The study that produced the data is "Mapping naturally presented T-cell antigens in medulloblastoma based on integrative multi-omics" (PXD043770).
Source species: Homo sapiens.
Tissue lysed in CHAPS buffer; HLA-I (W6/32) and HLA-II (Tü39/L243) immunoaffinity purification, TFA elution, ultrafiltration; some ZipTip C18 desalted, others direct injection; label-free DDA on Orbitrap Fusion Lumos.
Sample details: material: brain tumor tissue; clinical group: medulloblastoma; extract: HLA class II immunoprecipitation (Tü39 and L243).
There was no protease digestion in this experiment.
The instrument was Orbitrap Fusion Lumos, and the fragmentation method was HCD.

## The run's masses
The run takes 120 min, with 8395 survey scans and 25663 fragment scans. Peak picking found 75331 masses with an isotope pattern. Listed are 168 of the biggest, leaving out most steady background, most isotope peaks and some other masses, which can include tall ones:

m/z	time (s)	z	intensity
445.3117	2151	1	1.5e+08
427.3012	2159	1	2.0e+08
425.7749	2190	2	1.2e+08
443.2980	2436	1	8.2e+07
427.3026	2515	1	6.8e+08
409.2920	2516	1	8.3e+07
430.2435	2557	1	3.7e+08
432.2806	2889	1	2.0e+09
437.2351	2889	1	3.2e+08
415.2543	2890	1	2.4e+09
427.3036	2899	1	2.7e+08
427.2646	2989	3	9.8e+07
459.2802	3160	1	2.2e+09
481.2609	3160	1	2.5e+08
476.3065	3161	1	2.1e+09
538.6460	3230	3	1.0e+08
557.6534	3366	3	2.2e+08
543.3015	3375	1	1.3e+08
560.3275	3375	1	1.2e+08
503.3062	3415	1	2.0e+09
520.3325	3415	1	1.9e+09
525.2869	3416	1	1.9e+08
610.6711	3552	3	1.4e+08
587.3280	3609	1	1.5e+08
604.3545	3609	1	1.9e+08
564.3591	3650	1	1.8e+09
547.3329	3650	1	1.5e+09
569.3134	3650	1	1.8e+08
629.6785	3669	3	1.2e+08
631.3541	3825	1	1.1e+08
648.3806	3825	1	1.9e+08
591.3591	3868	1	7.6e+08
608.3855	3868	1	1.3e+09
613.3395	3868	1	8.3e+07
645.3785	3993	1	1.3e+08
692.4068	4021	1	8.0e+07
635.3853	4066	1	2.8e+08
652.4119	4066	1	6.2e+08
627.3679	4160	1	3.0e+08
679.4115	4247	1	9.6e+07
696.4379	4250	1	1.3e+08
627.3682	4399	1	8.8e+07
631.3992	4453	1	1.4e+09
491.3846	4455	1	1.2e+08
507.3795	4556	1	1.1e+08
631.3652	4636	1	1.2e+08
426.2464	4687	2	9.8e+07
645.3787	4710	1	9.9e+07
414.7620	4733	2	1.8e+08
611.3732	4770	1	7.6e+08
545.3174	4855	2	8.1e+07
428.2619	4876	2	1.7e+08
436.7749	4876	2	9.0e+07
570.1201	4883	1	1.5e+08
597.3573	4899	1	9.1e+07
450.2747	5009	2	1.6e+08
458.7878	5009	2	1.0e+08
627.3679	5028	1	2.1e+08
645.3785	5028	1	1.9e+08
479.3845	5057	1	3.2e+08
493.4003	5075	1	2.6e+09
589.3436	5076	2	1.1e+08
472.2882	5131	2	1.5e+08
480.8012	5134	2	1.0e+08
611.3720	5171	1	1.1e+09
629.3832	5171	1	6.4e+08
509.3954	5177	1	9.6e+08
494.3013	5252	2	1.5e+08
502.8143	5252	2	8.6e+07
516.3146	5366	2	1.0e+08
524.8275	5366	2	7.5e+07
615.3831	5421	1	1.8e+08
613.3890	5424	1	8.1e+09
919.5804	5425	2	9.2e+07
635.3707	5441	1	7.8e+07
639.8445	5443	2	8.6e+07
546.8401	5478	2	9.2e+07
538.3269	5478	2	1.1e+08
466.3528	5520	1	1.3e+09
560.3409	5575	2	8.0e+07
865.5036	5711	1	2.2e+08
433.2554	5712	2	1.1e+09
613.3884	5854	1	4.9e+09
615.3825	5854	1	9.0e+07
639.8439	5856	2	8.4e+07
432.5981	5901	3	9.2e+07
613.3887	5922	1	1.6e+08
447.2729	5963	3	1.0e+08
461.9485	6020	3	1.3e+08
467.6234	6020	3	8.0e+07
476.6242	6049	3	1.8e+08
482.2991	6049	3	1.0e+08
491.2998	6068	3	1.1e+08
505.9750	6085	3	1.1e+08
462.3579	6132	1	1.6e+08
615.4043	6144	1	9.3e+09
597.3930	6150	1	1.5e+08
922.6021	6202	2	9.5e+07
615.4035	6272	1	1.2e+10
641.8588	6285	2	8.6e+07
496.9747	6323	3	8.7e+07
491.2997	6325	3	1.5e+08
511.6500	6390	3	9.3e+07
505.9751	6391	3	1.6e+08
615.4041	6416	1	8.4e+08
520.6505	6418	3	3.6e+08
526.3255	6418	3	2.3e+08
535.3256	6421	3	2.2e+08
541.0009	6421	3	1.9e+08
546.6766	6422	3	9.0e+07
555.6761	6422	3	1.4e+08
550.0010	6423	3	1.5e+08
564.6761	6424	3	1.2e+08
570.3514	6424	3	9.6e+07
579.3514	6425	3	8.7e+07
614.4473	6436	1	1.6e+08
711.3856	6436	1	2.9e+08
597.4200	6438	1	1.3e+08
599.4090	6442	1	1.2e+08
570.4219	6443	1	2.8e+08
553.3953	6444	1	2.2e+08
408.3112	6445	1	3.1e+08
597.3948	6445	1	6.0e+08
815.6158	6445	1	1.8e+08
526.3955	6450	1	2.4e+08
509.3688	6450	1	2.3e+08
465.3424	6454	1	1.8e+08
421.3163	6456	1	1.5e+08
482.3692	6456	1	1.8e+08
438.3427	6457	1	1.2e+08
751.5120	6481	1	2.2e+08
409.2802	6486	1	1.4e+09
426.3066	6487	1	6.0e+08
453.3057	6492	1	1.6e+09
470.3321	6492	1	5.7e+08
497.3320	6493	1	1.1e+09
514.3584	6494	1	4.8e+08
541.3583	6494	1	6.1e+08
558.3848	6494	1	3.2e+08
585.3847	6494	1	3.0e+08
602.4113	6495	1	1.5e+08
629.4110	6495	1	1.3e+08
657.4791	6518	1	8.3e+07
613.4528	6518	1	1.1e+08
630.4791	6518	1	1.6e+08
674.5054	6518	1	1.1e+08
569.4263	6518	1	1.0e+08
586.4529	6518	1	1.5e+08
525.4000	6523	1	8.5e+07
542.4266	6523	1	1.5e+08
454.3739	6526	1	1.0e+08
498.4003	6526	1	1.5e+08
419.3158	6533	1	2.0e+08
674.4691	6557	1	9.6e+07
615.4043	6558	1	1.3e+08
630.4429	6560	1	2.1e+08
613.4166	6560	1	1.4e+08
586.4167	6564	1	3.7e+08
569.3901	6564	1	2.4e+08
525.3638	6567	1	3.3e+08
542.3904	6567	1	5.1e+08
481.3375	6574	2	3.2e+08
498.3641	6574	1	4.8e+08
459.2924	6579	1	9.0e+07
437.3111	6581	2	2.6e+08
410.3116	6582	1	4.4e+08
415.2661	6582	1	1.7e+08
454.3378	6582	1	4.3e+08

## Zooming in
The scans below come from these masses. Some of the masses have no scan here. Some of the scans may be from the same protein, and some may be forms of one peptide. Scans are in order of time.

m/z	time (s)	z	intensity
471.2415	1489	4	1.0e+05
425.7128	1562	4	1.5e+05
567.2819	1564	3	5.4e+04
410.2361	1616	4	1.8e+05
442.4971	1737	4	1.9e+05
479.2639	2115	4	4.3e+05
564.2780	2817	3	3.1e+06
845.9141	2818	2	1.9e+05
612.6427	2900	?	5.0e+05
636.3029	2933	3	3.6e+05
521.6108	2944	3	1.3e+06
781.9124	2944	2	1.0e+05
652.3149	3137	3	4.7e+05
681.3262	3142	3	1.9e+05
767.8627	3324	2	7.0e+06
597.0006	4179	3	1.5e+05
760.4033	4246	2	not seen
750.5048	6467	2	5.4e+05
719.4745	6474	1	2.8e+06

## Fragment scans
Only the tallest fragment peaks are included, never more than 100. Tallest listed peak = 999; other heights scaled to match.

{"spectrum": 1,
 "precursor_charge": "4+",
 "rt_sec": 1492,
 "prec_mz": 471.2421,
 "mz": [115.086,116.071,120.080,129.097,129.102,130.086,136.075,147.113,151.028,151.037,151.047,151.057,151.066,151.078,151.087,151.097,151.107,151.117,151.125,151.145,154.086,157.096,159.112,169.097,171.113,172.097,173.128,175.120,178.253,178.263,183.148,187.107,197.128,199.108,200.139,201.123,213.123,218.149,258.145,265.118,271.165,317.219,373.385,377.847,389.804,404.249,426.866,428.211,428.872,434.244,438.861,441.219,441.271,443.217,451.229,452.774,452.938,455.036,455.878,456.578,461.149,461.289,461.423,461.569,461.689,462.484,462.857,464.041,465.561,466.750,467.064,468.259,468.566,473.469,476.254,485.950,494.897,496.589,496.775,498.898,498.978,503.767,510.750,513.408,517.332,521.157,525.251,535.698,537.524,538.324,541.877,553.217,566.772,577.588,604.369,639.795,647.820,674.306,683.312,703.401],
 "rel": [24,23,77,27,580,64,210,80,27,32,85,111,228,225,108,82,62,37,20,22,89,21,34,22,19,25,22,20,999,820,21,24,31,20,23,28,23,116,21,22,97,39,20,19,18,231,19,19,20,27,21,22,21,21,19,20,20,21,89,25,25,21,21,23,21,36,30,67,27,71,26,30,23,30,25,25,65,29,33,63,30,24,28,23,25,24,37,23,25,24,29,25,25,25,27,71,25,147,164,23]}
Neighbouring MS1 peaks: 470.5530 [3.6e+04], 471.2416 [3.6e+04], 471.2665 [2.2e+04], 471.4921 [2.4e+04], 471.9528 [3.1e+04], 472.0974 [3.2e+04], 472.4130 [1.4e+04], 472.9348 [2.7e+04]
Explained peaks: 129.102 is y1-H2O; 404.249 is y4; 136.075 is imm. Y; 683.312 is b11++; 674.306 is b11-H2O++; 218.149 is y2; 455.878 is b11+++; 147.113 is y1; 639.795 is b10++; 130.086 is y1-NH3; 317.219 is y3; 159.112 is y3++; 201.123 is y2-NH3; 604.369 is y6; 517.332 is y5; 200.139 is y2-H2O; 265.118 is a2; 258.145 is internal-SVA; 443.217 is b7++; 426.866 is b10+++
Sequence: YEKGRNHYTESISVAK
Certainty: 90%
From: Sialidase-1 (NEU1, Q99519)

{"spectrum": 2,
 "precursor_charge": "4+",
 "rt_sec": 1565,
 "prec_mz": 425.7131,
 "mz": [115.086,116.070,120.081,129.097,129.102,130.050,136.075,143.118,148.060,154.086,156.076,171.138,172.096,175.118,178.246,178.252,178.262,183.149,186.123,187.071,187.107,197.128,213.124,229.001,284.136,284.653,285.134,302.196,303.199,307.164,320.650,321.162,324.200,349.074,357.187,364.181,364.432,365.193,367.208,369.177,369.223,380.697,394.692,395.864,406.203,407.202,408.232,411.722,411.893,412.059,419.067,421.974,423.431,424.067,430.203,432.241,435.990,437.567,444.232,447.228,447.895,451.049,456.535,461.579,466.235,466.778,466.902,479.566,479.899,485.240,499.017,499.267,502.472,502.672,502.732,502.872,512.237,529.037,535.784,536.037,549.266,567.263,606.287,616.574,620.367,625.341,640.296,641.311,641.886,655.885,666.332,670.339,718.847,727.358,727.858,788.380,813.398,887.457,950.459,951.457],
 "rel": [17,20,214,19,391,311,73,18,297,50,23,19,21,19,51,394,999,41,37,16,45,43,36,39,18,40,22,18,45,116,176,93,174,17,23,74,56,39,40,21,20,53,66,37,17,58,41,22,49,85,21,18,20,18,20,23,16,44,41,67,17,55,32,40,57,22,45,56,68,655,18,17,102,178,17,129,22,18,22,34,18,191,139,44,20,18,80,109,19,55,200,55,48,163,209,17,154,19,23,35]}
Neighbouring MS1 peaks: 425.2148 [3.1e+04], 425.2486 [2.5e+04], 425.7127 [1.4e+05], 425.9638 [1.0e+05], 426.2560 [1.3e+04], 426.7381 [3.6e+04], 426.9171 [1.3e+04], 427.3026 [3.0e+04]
Explained peaks: 485.240 is b13+++; 130.050 is y1-H2O; 148.060 is y1; 120.081 is imm. F; 727.858 is b13++ isotope; 727.358 is b13++; 813.398 is y7; 641.311 is b6; 321.162 is b6++; 394.692 is b7++; 407.202 is y7++; 718.847 is b13-NH3++; 444.232 is b8++; 357.187 is b4; 430.203 is internal-RSAD; 887.457 is b8; 788.380 is b7
Sequence: GGKNFHFVHRSADVE
Certainty: 90%
From: Delta-1-pyrroline-5-carboxylate dehydrogenase, mitochondrial (ALDH4A1, P30038)

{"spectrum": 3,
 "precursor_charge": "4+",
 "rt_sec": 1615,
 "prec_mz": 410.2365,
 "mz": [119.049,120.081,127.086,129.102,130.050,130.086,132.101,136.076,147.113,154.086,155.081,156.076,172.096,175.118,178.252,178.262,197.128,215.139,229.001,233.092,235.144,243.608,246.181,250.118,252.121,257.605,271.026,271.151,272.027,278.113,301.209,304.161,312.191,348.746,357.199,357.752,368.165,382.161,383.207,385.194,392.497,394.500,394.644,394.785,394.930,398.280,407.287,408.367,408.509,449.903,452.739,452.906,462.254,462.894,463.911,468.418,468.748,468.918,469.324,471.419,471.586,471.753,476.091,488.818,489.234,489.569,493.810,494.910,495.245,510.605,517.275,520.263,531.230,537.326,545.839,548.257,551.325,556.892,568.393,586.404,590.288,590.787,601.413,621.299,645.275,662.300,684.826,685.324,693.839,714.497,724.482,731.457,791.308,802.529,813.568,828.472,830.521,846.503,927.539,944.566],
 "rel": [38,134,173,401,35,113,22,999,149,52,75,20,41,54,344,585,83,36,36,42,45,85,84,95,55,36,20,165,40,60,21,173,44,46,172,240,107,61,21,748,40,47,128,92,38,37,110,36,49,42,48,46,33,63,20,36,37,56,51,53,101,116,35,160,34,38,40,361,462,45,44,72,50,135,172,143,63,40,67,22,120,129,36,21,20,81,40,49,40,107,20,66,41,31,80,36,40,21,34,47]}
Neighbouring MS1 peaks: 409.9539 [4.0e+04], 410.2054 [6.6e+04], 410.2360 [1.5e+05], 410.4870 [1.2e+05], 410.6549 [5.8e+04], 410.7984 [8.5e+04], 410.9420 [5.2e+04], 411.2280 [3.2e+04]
Explained peaks: 136.076 is imm. Y; 385.194 is b3; 129.102 is y1-H2O; 357.752 is y6++; 357.199 is a3; 545.839 is y9++; 271.151 is b2; 488.818 is y8++; 147.113 is y1; 548.257 is b4; 537.326 is y9-NH3++; 130.086 is y1-NH3; 407.287 is y7++; 714.497 is y6; 368.165 is b3-NH3; 246.181 is y2; 662.300 is b5; 813.568 is y7; 520.263 is a4; 469.324 is internal-IRAK; 531.230 is b4-NH3; 601.413 is y5; 301.209 is y5++; 645.275 is b5-NH3
Sequence: RNNYNYVIRAKVK
Certainty: 99%
From: Secreted frizzled-related protein 3 (FRZB, Q92765)

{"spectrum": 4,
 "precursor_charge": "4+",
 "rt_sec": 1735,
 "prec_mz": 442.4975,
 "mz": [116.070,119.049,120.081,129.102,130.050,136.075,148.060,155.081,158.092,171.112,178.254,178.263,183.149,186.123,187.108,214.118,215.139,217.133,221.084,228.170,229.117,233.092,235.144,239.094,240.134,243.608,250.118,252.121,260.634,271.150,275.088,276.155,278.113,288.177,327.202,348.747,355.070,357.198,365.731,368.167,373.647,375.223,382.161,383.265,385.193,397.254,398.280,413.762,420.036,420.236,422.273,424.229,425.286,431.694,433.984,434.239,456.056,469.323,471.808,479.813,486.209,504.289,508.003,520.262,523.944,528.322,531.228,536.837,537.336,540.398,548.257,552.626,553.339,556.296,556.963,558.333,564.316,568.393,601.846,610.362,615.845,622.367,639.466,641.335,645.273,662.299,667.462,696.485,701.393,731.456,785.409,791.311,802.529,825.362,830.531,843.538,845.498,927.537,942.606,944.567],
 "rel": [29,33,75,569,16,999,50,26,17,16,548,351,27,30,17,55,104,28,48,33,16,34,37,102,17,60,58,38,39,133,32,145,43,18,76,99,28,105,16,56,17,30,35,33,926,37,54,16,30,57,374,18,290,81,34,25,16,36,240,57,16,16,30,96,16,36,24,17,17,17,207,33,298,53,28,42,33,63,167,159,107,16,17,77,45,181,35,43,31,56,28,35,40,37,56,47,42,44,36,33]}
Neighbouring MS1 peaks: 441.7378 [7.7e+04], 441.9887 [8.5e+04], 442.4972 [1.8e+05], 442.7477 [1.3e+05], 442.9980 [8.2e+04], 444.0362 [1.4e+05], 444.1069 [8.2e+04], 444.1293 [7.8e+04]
Against scan 3, this peptide measures about 129.04 Da heavier. Recurring here: that scan's b2, b3, b4 and b5. Moved by the same mass, divided by the ion's charge: scan 3's y1 to 276.155 (y2 here), y2 to 375.223 (y3 here), y5++ to 365.731 (y6++ here), y6 to 843.538 (y7 here), y6++ to 422.273 (y7++ here).
Explained peaks: 136.075 is imm. Y; 385.193 is b3; 422.273 is y7++; 553.339 is y9++; 471.808 is y8++; 548.257 is b4; 662.299 is b5; 601.846 is y10-NH3++; 610.362 is y10++; 276.155 is y2; 271.150 is b2; 357.198 is a3; 520.262 is a4; 250.118 is internal-NY-CO; 368.167 is b3-NH3; 148.060 is y1; 843.538 is y7; 645.273 is b5-NH3; 278.113 is internal-NY; 825.362 is b6; 942.606 is y8; 469.323 is internal-IRAK; 228.170 is internal-KV; 375.223 is y3; 531.228 is b4-NH3; 130.050 is y1-H2O; 413.762 is y7-NH3++; 365.731 is y6++
Sequence: RNNYNYVIRAKVKE
Certainty: 99%
From: Secreted frizzled-related protein 3 (FRZB, Q92765)

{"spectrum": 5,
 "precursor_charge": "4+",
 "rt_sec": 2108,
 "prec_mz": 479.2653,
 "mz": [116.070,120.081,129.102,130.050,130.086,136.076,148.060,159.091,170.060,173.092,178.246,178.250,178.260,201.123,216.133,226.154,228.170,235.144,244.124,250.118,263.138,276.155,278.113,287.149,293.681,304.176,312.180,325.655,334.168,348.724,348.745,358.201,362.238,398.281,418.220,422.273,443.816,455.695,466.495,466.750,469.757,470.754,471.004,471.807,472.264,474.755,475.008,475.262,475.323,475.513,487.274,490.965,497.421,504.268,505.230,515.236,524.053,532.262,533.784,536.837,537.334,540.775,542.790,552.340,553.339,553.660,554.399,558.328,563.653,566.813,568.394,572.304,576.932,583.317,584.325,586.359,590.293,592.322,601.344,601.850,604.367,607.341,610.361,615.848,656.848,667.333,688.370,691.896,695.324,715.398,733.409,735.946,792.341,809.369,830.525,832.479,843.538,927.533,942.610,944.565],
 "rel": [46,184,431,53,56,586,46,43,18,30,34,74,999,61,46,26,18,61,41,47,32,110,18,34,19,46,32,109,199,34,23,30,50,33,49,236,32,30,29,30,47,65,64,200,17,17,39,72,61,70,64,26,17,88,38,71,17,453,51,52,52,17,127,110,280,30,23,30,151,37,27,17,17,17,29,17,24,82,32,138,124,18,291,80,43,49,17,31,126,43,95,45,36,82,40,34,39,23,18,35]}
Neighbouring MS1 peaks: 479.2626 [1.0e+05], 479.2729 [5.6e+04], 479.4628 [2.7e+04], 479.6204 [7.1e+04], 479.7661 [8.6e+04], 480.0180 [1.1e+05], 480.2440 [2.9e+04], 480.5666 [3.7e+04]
Relative to scan 4, the neutral mass is about 147.07 Da heavier. Recurring here: scan 4's y1, y2, y7, y7++, y8, y8++, y9++ and y10++. Shifted by that mass: scan 4's b2 to 418.220 (b3 here), b3 to 532.262 (b4 here), b4 to 695.324 (b5 here), b5 to 809.369 (b6 here).
Explained peaks: 136.076 is imm. Y; 532.262 is b4; 610.361 is y10++; 553.339 is y9++; 422.273 is y7++; 471.807 is y8++; 120.081 is imm. F; 601.850 is y10-NH3++; 695.324 is b5; 276.155 is y2; 504.268 is a4; 809.369 is b6; 475.262 is parent-NH3++++ isotope; 515.236 is b4-NH3; 475.513 is parent-NH3++++ 2nd isotope; 130.050 is y1-H2O; 667.333 is a5; 418.220 is b3; 304.176 is b2; 148.060 is y1; 843.538 is y7; 475.008 is parent-NH3++++; 792.341 is b6-NH3; 287.149 is b2-NH3; 691.896 is y11++; 942.610 is y8
Sequence: FRNNYNYVIRAKVKE
Certainty: 99%
From: Secreted frizzled-related protein 3 (FRZB, Q92765)

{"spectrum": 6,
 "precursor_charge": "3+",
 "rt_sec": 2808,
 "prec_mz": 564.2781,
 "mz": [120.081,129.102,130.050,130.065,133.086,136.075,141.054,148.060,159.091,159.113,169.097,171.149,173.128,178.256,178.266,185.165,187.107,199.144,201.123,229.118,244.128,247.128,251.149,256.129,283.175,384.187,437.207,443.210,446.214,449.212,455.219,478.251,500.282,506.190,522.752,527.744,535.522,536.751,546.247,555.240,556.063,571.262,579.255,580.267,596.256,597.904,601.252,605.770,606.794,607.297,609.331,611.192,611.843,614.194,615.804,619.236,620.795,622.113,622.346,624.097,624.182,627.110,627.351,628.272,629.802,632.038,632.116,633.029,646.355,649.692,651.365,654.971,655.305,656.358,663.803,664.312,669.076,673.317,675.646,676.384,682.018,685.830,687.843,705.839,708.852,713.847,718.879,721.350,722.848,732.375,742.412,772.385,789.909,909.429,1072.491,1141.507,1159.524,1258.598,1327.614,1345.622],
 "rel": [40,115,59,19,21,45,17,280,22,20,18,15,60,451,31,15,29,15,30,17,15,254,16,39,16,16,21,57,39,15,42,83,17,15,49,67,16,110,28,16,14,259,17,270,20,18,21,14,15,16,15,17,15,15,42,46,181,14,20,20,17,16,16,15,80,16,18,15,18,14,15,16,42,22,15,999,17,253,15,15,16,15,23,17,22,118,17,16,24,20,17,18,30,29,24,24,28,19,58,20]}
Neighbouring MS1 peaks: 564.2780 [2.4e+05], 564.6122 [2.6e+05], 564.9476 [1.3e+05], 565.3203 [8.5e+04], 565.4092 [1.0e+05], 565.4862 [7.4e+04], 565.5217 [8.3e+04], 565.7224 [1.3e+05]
Explained peaks: 664.312 is b12-H2O++; 148.060 is y1; 580.267 is b10++; 571.262 is b10-H2O++; 247.128 is y2; 673.317 is b12++; 620.795 is b11-H2O++; 713.847 is b13-H2O++; 536.751 is b9++; 478.251 is b4; 629.802 is b11++; 527.744 is b9-H2O++; 130.050 is y1-H2O; 1327.614 is b12-H2O; 136.075 is imm. Y; 455.219 is b8++; 446.214 is b8-H2O++; 187.107 is internal-SV; 909.429 is b8; 1159.524 is b10; 722.848 is b13++; 1141.507 is b10-H2O; 1072.491 is b9; 159.091 is imm. W; 1345.622 is b12; 159.113 is internal-SV-CO; 1258.598 is b11; 772.385 is b14++; 169.097 is internal-SV-H2O; 229.118 is y2-H2O; 721.350 is b6; 171.149 is internal-VV-CO; 199.144 is internal-VV
Sequence: RSPHWGSTYSVSVVE
Certainty: 99%
From: Prostaglandin-H2 D-isomerase (PTGDS, P41222)

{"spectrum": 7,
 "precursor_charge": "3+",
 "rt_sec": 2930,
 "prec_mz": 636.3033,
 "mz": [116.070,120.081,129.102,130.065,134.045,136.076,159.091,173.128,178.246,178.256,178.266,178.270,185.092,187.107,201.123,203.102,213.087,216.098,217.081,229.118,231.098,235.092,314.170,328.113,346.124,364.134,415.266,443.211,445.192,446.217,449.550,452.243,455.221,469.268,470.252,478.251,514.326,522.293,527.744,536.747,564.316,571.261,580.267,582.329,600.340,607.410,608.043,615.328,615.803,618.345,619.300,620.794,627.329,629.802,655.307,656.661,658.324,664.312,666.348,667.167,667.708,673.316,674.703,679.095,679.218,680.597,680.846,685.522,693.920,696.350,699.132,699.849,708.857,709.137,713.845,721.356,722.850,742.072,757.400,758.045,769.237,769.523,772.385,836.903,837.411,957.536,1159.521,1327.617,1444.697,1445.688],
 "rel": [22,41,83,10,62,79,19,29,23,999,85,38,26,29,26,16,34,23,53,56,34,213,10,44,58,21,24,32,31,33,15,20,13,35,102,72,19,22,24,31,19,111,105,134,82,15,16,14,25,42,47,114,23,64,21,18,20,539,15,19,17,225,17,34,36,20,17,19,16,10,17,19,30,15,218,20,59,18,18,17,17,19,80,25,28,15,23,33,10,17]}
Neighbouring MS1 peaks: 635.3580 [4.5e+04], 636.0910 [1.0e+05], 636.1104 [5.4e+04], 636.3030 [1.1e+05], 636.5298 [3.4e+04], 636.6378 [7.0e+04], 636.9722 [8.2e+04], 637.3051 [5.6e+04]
Against scan 6, this peptide measures about 216.08 Da heavier. The peaks in common include scan 6's b8++, b9++, b10, b10++, b11++, b12++, b13++ and b14++. Moved by the same mass: scan 6's y1 to 364.134 (y3 here).
Explained peaks: 664.312 is b12-H2O++; 673.316 is b12++; 713.845 is b13-H2O++; 235.092 is y2; 620.794 is b11-H2O++; 571.261 is b10-H2O++; 580.267 is b10++; 772.385 is b14++; 136.076 is imm. Y; 478.251 is b4; 629.802 is b11++; 134.045 is y1; 722.850 is b13++; 346.124 is y3-H2O; 229.118 is internal-VE; 217.081 is y2-H2O; 231.098 is internal-ET; 213.087 is internal-ET-H2O; 446.217 is b8-H2O++; 1327.617 is b12-H2O; 536.747 is b9++; 445.192 is y4-H2O; 187.107 is internal-SV; 837.411 is b15++ isotope; 201.123 is internal-VE-CO; 185.092 is internal-SP; 836.903 is b15++; 527.744 is b9-H2O++; 1159.521 is b10; 364.134 is y3; 721.356 is b6; 159.091 is imm. W; 1445.688 is b13 isotope; 203.102 is internal-ET-CO; 455.221 is b8++; 1444.697 is b13
Sequence: RSPHWGSTYSVSVVETD
Certainty: 99%
From: Prostaglandin-H2 D-isomerase (PTGDS, P41222)

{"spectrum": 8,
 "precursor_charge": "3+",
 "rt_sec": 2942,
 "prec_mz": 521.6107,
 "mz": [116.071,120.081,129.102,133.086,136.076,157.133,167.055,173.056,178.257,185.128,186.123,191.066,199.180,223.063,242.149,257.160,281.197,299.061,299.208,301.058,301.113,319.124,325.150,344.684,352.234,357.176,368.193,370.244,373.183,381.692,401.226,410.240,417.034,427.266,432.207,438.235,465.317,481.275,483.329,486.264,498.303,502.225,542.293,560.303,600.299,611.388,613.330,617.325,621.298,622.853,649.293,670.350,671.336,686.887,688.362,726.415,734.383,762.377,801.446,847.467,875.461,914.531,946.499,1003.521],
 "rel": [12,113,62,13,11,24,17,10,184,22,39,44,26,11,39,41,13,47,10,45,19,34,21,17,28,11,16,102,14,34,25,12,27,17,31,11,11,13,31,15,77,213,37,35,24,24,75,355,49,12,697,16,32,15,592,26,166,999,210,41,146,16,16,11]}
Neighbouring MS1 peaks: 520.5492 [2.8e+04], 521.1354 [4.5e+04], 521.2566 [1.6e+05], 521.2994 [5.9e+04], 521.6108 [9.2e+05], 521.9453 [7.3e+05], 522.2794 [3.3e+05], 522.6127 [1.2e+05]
Explained peaks: 762.377 is b6; 649.293 is b5; 688.362 is y7; 617.325 is y6; 502.225 is b4; 801.446 is y8; 734.383 is a6; 875.461 is b7; 120.081 is imm. F; 370.244 is internal-KLQ; 621.298 is a5; 191.066 is y2; 257.160 is internal-AGK; 847.467 is a7; 242.149 is internal-LQ; 186.123 is internal-GK; 542.293 is y5-H2O; 560.303 is y5; 381.692 is b6++; 319.124 is y3; 671.336 is y7-NH3; 432.207 is y4; 401.226 is y8++; 157.133 is internal-IA-CO; 600.299 is y6-NH3; 185.128 is internal-IA; 325.150 is b5++; 301.113 is y3-H2O; 344.684 is y7++; 427.266 is internal-GKLQ; 670.350 is y7-H2O; 914.531 is y9; 946.499 is b8; 686.887 is b12++; 373.183 is b3; 622.853 is b11++; 357.176 is internal-LQD; 1003.521 is b9; 438.235 is b7++; 299.208 is internal-GKL; 173.056 is y2-H2O
Sequence: RSEEFLIAGKLQDG
Certainty: 99%
From: Metalloproteinase inhibitor 1 (TIMP1, P01033)

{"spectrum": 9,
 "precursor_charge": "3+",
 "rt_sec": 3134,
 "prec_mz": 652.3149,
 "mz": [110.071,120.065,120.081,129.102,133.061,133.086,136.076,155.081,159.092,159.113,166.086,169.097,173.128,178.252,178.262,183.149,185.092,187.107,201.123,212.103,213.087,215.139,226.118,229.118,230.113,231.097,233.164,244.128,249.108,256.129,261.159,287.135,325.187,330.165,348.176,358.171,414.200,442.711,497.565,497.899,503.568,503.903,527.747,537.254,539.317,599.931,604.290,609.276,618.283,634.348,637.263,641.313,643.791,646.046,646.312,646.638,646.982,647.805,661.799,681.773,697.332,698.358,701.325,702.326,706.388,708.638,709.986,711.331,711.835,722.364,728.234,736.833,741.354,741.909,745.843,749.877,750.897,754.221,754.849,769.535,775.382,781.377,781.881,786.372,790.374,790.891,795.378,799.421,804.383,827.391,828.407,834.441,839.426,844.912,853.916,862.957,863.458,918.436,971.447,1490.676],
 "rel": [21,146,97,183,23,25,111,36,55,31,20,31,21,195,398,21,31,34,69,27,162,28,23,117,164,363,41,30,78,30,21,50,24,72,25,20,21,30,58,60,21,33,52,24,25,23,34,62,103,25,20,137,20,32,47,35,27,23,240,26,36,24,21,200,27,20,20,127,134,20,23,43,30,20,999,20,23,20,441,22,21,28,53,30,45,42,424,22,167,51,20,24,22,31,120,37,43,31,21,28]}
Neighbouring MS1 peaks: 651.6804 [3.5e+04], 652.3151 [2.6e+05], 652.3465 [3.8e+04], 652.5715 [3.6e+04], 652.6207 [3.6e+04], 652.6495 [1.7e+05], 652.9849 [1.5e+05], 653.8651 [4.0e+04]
Explained peaks: 745.843 is b13-H2O++; 754.849 is b13++; 795.378 is b14-H2O++; 231.097 is y2-H2O; 661.799 is b11++; 702.326 is b12-H2O++; 804.383 is b14++; 120.065 is y1; 641.313 is b5; 711.835 is b12++ isotope; 711.331 is b12++; 853.916 is b15++; 229.118 is internal-VE; 136.076 is imm. Y; 618.283 is b10++; 249.108 is y2; 330.165 is y3-H2O; 201.123 is internal-VE-CO; 609.276 is b10-H2O++; 159.092 is imm. W; 527.747 is b9-H2O++; 827.391 is b6; 646.312 is parent-H2O+++; 646.638 is parent-NH3+++; 187.107 is internal-SV; 185.092 is internal-SP; 844.912 is b15-H2O++; 918.436 is b16++; 169.097 is internal-SV-H2O; 159.113 is internal-SV-CO; 442.711 is b7++; 1490.676 is b13-H2O; 348.176 is y3; 971.447 is b8; 110.071 is imm. H; 414.200 is b6++
Sequence: YRSPHWGSTYSVSVVET
Certainty: 99%
From: Prostaglandin-H2 D-isomerase (PTGDS, P41222)

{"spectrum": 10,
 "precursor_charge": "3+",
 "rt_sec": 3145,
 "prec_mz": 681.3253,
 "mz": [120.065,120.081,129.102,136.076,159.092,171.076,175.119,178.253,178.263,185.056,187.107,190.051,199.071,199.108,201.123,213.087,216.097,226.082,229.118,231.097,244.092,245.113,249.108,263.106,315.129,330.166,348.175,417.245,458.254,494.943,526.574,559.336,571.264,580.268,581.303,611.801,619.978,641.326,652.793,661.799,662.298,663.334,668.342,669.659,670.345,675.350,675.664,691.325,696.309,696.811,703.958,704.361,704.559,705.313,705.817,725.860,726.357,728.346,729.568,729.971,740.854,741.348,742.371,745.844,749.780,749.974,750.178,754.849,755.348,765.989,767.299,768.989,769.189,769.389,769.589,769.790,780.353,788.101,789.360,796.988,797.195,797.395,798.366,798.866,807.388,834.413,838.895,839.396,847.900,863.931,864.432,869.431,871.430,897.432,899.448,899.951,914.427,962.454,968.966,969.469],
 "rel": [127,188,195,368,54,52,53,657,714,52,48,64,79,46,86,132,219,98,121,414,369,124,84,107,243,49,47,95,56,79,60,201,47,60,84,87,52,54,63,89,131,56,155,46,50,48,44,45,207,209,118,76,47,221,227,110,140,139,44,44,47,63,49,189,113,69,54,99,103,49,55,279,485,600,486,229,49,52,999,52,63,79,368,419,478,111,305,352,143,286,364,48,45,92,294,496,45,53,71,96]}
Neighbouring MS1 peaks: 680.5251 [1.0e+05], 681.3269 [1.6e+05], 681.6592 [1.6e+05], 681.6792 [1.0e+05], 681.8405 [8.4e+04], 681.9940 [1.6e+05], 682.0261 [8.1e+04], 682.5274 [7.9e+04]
Compared with scan 9, this peptide measures about 87.03 Da heavier. Shared peaks include that scan's y1, y2 and y3. Shifted by that mass, divided by the ion's charge: scan 9's b5 to 728.346 (b6 here), b6 to 914.427 (b7 here), b10++ to 661.799 (b11++ here), b11++ to 705.313 (b12++ here), b12++ to 754.849 (b13++ here).
Explained peaks: 789.360 is b14-H2O++; 798.866 is b14++ isotope; 231.097 is y2-H2O; 136.076 is imm. Y; 798.366 is b14++; 839.396 is b15-H2O++ isotope; 838.895 is b15-H2O++; 705.817 is b12++ isotope; 705.313 is b12++; 696.811 is b12-H2O++ isotope; 696.309 is b12-H2O++; 745.844 is b13-H2O++; 847.900 is b15++; 728.346 is b6; 662.298 is b11++ isotope; 120.065 is y1; 755.348 is b13++ isotope; 754.849 is b13++; 969.469 is y17-H2O++ isotope; 897.432 is b16++; 661.799 is b11++; 249.108 is y2; 968.966 is y17-H2O++; 652.793 is b11-H2O++; 580.268 is b10++; 159.092 is imm. W; 330.166 is y3-H2O; 348.175 is y3; 571.264 is b10-H2O++; 914.427 is b7
Sequence: SYRSPHWGSTYSVSVVET
Certainty: 99%
From: Prostaglandin-H2 D-isomerase (PTGDS, P41222)

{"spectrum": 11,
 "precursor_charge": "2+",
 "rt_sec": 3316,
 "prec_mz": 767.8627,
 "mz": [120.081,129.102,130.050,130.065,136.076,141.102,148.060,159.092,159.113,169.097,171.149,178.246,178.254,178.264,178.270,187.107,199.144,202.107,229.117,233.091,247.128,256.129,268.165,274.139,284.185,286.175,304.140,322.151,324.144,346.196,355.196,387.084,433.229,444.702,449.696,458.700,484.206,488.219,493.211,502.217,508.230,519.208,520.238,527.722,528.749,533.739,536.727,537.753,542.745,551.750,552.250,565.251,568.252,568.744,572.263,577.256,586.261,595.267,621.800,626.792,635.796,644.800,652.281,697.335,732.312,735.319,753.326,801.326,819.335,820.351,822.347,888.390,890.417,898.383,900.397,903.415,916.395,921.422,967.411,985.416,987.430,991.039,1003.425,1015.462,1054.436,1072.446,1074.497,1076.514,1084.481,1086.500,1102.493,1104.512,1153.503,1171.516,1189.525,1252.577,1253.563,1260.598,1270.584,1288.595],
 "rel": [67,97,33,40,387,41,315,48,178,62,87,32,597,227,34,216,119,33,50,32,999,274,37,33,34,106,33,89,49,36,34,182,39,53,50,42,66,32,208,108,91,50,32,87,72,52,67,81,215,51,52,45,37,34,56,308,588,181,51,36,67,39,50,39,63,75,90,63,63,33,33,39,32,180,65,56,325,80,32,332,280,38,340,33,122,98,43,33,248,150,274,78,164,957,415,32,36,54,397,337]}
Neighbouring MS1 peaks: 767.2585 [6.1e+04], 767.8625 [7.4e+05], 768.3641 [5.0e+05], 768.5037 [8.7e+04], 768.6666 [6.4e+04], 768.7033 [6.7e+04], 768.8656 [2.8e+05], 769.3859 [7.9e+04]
Compared with scan 6, the neutral mass is about 156.10 Da lighter. The peaks in common include scan 6's y1 and y2. Moved by the same mass, divided by the ion's charge: scan 6's b4 to 322.151 (b3 here), b6 to 565.251 (b5 here), b8 to 753.326 (b7 here), b9 to 916.395 (b8 here), b9++ to 458.700 (b8++ here).
Explained peaks: 247.128 is y2; 1171.516 is b11-H2O; 586.261 is b11-H2O++; 1189.525 is b11; 1270.584 is b12-H2O; 136.076 is imm. Y; 1003.425 is b9; 1288.595 is b12; 985.416 is b9-H2O; 916.395 is b8; 148.060 is y1; 256.129 is internal-SVS-H2O; 1102.493 is b10; 1084.481 is b10-H2O; 187.107 is internal-SV; 542.745 is b10-H2O++; 493.211 is b9-H2O++; 595.267 is b11++; 898.383 is b8-H2O; 159.113 is internal-SV-CO; 199.144 is internal-VV; 502.217 is b9++; 286.175 is internal-VSV; 508.230 is b4; 753.326 is b7; 322.151 is b3; 171.149 is internal-VV-CO; 735.319 is b7-H2O; 635.796 is b12-H2O++; 169.097 is internal-SV-H2O; 1260.598 is a12; 552.250 is b10++ isotope; 551.750 is b10++; 449.696 is b8-H2O++; 229.117 is y2-H2O; 652.281 is b6; 324.144 is internal-HW; 159.092 is imm. W; 565.251 is b5; 1074.497 is a10; 458.700 is b8++; 644.800 is b12++; 433.229 is y4; 268.165 is internal-VSV-H2O; 346.196 is y3; 274.139 is internal-SVS; 304.140 is b3-H2O; 130.050 is y1-H2O
Sequence: SPHWGSTYSVSVVE
Certainty: 99%
From: Prostaglandin-H2 D-isomerase (PTGDS, P41222)

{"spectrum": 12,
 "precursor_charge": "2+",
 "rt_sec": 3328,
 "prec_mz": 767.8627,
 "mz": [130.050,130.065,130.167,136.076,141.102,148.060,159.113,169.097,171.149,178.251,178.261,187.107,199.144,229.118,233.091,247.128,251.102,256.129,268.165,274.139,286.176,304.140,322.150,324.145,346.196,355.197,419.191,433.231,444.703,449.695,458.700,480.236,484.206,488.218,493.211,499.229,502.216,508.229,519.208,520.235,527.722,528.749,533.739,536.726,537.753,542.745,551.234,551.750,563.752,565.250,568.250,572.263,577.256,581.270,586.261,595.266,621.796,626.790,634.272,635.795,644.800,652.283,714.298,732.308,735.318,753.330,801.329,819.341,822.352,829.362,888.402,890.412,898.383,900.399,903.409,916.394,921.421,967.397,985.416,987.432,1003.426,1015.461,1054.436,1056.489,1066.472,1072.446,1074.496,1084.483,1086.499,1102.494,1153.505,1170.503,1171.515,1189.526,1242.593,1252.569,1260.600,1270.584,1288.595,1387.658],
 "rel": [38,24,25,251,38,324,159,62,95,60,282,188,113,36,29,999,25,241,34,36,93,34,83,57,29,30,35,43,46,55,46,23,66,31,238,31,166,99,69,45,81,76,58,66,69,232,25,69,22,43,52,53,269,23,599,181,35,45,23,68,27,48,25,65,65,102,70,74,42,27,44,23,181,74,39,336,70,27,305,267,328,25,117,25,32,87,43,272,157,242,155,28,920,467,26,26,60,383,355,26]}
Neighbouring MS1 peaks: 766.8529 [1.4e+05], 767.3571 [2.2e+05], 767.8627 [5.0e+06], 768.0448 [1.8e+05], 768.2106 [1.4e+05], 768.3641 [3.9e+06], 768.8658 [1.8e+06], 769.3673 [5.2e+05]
The same precursor as scan 11 and at about the same time. Shared peaks include scan 11's b11, b11++, b12, b12++, y1, y2, y3 and y4.
Explained peaks: 247.128 is y2; 1171.515 is b11-H2O; 586.261 is b11-H2O++; 1189.526 is b11; 1270.584 is b12-H2O; 1288.595 is b12; 916.394 is b8; 1003.426 is b9; 148.060 is y1; 985.416 is b9-H2O; 1084.483 is b10-H2O; 136.076 is imm. Y; 1102.494 is b10; 256.129 is internal-SVS-H2O; 493.211 is b9-H2O++; 542.745 is b10-H2O++; 187.107 is internal-SV; 595.266 is b11++; 898.383 is b8-H2O; 502.216 is b9++; 159.113 is internal-SV-CO; 199.144 is internal-VV; 753.330 is b7; 508.229 is b4; 171.149 is internal-VV-CO; 286.176 is internal-VSV; 322.150 is b3; 551.750 is b10++; 635.795 is b12-H2O++; 735.318 is b7-H2O; 169.097 is internal-SV-H2O; 1260.600 is a12; 324.145 is internal-HW; 449.695 is b8-H2O++; 652.283 is b6; 458.700 is b8++; 888.402 is a8; 565.250 is b5; 1074.496 is a10; 433.231 is y4; 130.050 is y1-H2O; 274.139 is internal-SVS; 229.118 is y2-H2O; 268.165 is internal-VSV-H2O; 304.140 is b3-H2O; 233.091 is internal-YS-H2O; 346.196 is y3; 644.800 is b12++; 1387.658 is b13; 251.102 is internal-YS; 634.272 is b6-H2O; 480.236 is a4
Sequence: SPHWGSTYSVSVVE
Certainty: 99%
From: Prostaglandin-H2 D-isomerase (PTGDS, P41222)

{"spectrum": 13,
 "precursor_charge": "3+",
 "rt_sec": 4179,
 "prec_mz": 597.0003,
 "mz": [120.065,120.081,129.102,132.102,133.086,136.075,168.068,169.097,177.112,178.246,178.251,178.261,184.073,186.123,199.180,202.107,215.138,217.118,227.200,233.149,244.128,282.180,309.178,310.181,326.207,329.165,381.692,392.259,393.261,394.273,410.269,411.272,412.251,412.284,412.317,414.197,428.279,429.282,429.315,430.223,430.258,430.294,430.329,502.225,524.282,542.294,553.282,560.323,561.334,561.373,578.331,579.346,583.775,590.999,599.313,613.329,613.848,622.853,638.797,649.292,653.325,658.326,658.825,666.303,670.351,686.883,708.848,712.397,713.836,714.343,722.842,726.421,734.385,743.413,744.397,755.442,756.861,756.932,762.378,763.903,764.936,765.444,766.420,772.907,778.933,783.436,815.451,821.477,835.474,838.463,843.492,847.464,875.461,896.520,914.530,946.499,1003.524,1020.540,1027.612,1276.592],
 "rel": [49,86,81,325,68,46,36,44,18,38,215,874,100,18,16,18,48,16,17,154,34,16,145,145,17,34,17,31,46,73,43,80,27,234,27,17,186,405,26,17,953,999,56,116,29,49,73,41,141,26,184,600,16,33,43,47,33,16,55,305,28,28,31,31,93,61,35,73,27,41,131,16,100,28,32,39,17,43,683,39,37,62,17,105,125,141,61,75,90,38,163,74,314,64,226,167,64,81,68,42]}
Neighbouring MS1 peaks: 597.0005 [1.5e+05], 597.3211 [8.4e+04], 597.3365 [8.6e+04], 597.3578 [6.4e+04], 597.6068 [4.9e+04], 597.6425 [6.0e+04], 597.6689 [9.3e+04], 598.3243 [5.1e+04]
Compared with scan 8, this peptide measures about 226.17 Da heavier. The peaks in common include scan 8's b5, b6, b6++, b7, b8, b9, b11++ and b12++. Moved by the same mass: scan 8's y6 to 843.492 (y8 here), y7 to 914.530 (y9 here), y8 to 1027.612 (y10 here).
Explained peaks: 762.378 is b6; 132.102 is y1; 875.461 is b7; 649.292 is b5; 914.530 is y9; 946.499 is b8; 843.492 is y8; 502.225 is b4; 772.907 is b14++; 734.385 is a6; 120.081 is imm. F; 847.464 is a7; 1027.612 is y10; 896.520 is y9-H2O; 1003.524 is b9; 686.883 is b12++; 763.903 is b14-H2O++; 590.999 is parent-H2O+++; 613.848 is b11-H2O++; 744.397 is b13++; 414.197 is internal-LQDG; 381.692 is b6++; 622.853 is b11++
Sequence: RSEEFLIAGKLQDGLL
Certainty: 99%
From: Metalloproteinase inhibitor 1 (TIMP1, P01033)

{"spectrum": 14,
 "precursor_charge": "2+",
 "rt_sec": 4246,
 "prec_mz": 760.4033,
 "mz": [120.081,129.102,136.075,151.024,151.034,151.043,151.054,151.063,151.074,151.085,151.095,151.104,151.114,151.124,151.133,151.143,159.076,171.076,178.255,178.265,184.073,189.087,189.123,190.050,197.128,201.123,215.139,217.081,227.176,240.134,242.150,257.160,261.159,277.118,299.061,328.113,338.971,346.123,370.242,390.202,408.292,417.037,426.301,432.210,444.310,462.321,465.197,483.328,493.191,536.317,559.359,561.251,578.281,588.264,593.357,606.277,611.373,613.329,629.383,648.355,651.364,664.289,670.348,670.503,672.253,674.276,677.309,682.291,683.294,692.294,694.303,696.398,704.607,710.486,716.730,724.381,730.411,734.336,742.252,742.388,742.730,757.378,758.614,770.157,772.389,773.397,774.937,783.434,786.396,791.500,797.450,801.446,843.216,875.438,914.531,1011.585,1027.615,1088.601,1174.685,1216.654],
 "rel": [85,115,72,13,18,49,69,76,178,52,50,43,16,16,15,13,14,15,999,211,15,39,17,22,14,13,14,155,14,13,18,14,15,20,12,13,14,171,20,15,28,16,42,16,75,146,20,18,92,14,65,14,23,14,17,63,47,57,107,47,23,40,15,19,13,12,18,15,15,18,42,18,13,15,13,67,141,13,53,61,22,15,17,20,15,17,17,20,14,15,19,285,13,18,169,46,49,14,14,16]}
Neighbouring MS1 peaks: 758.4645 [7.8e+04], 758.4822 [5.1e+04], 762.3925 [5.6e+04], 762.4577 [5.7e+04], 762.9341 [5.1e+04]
Explained peaks: 801.446 is y8; 346.123 is b3; 914.531 is y9; 217.081 is b2; 730.411 is y7; 493.191 is b4; 120.081 is imm. F; 606.277 is b5; 1027.615 is y10; 189.087 is a2; 578.281 is a5; 370.242 is internal-KLQ; 465.197 is a4; 783.434 is y8-H2O; 242.150 is internal-IAG; 189.123 is y2; 432.210 is y4; 1216.654 is b11; 390.202 is internal-EFL; 772.389 is b7-H2O; 1174.685 is y11; 257.160 is internal-AGK; 588.264 is b5-H2O; 1088.601 is b10; 328.113 is b3-H2O
Sequence: SEEFLIAGKLQDGL
Certainty: 99%
From: Metalloproteinase inhibitor 1 (TIMP1, P01033)

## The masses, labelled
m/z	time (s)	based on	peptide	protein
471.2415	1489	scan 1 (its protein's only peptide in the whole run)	YEKGRNHYTESISVAK	NEU1 (rests on one peptide)
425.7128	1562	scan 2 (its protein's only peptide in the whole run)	GGKNFHFVHRSADVE	ALDH4A1 (rests on one peptide)
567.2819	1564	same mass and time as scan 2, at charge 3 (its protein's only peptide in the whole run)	GGKNFHFVHRSADVE	ALDH4A1 (rests on one peptide)
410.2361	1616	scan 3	RNNYNYVIRAKVK	FRZB
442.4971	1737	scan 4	RNNYNYVIRAKVKE	FRZB
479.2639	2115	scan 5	FRNNYNYVIRAKVKE	FRZB
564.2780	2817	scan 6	RSPHWGSTYSVSVVE	PTGDS
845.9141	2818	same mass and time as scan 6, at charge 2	RSPHWGSTYSVSVVE	PTGDS
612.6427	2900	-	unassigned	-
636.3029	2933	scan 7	RSPHWGSTYSVSVVETD	PTGDS
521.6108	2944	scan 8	RSEEFLIAGKLQDG	TIMP1
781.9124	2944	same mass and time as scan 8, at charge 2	RSEEFLIAGKLQDG	TIMP1
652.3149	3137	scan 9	YRSPHWGSTYSVSVVET	PTGDS
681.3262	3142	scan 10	SYRSPHWGSTYSVSVVET	PTGDS
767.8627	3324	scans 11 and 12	SPHWGSTYSVSVVE	PTGDS
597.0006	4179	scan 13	RSEEFLIAGKLQDGLL	TIMP1
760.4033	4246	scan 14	SEEFLIAGKLQDGL	TIMP1
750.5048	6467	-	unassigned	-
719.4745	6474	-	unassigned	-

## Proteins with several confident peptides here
- Scans 3, 4 and 5: 3 peptides of Secreted frizzled-related protein 3 (FRZB, Q92765). These scans cover residues 191-205 of its 325 residues.
- Scans 6, 7, 9, 10, 11 and 12: 5 peptides of Prostaglandin-H2 D-isomerase (PTGDS, P41222). These scans cover residues 106-124 of its 190 residues.
- Scans 8, 13 and 14: 3 peptides of Metalloproteinase inhibitor 1 (TIMP1, P01033). These scans cover residues 102-117 of its 207 residues.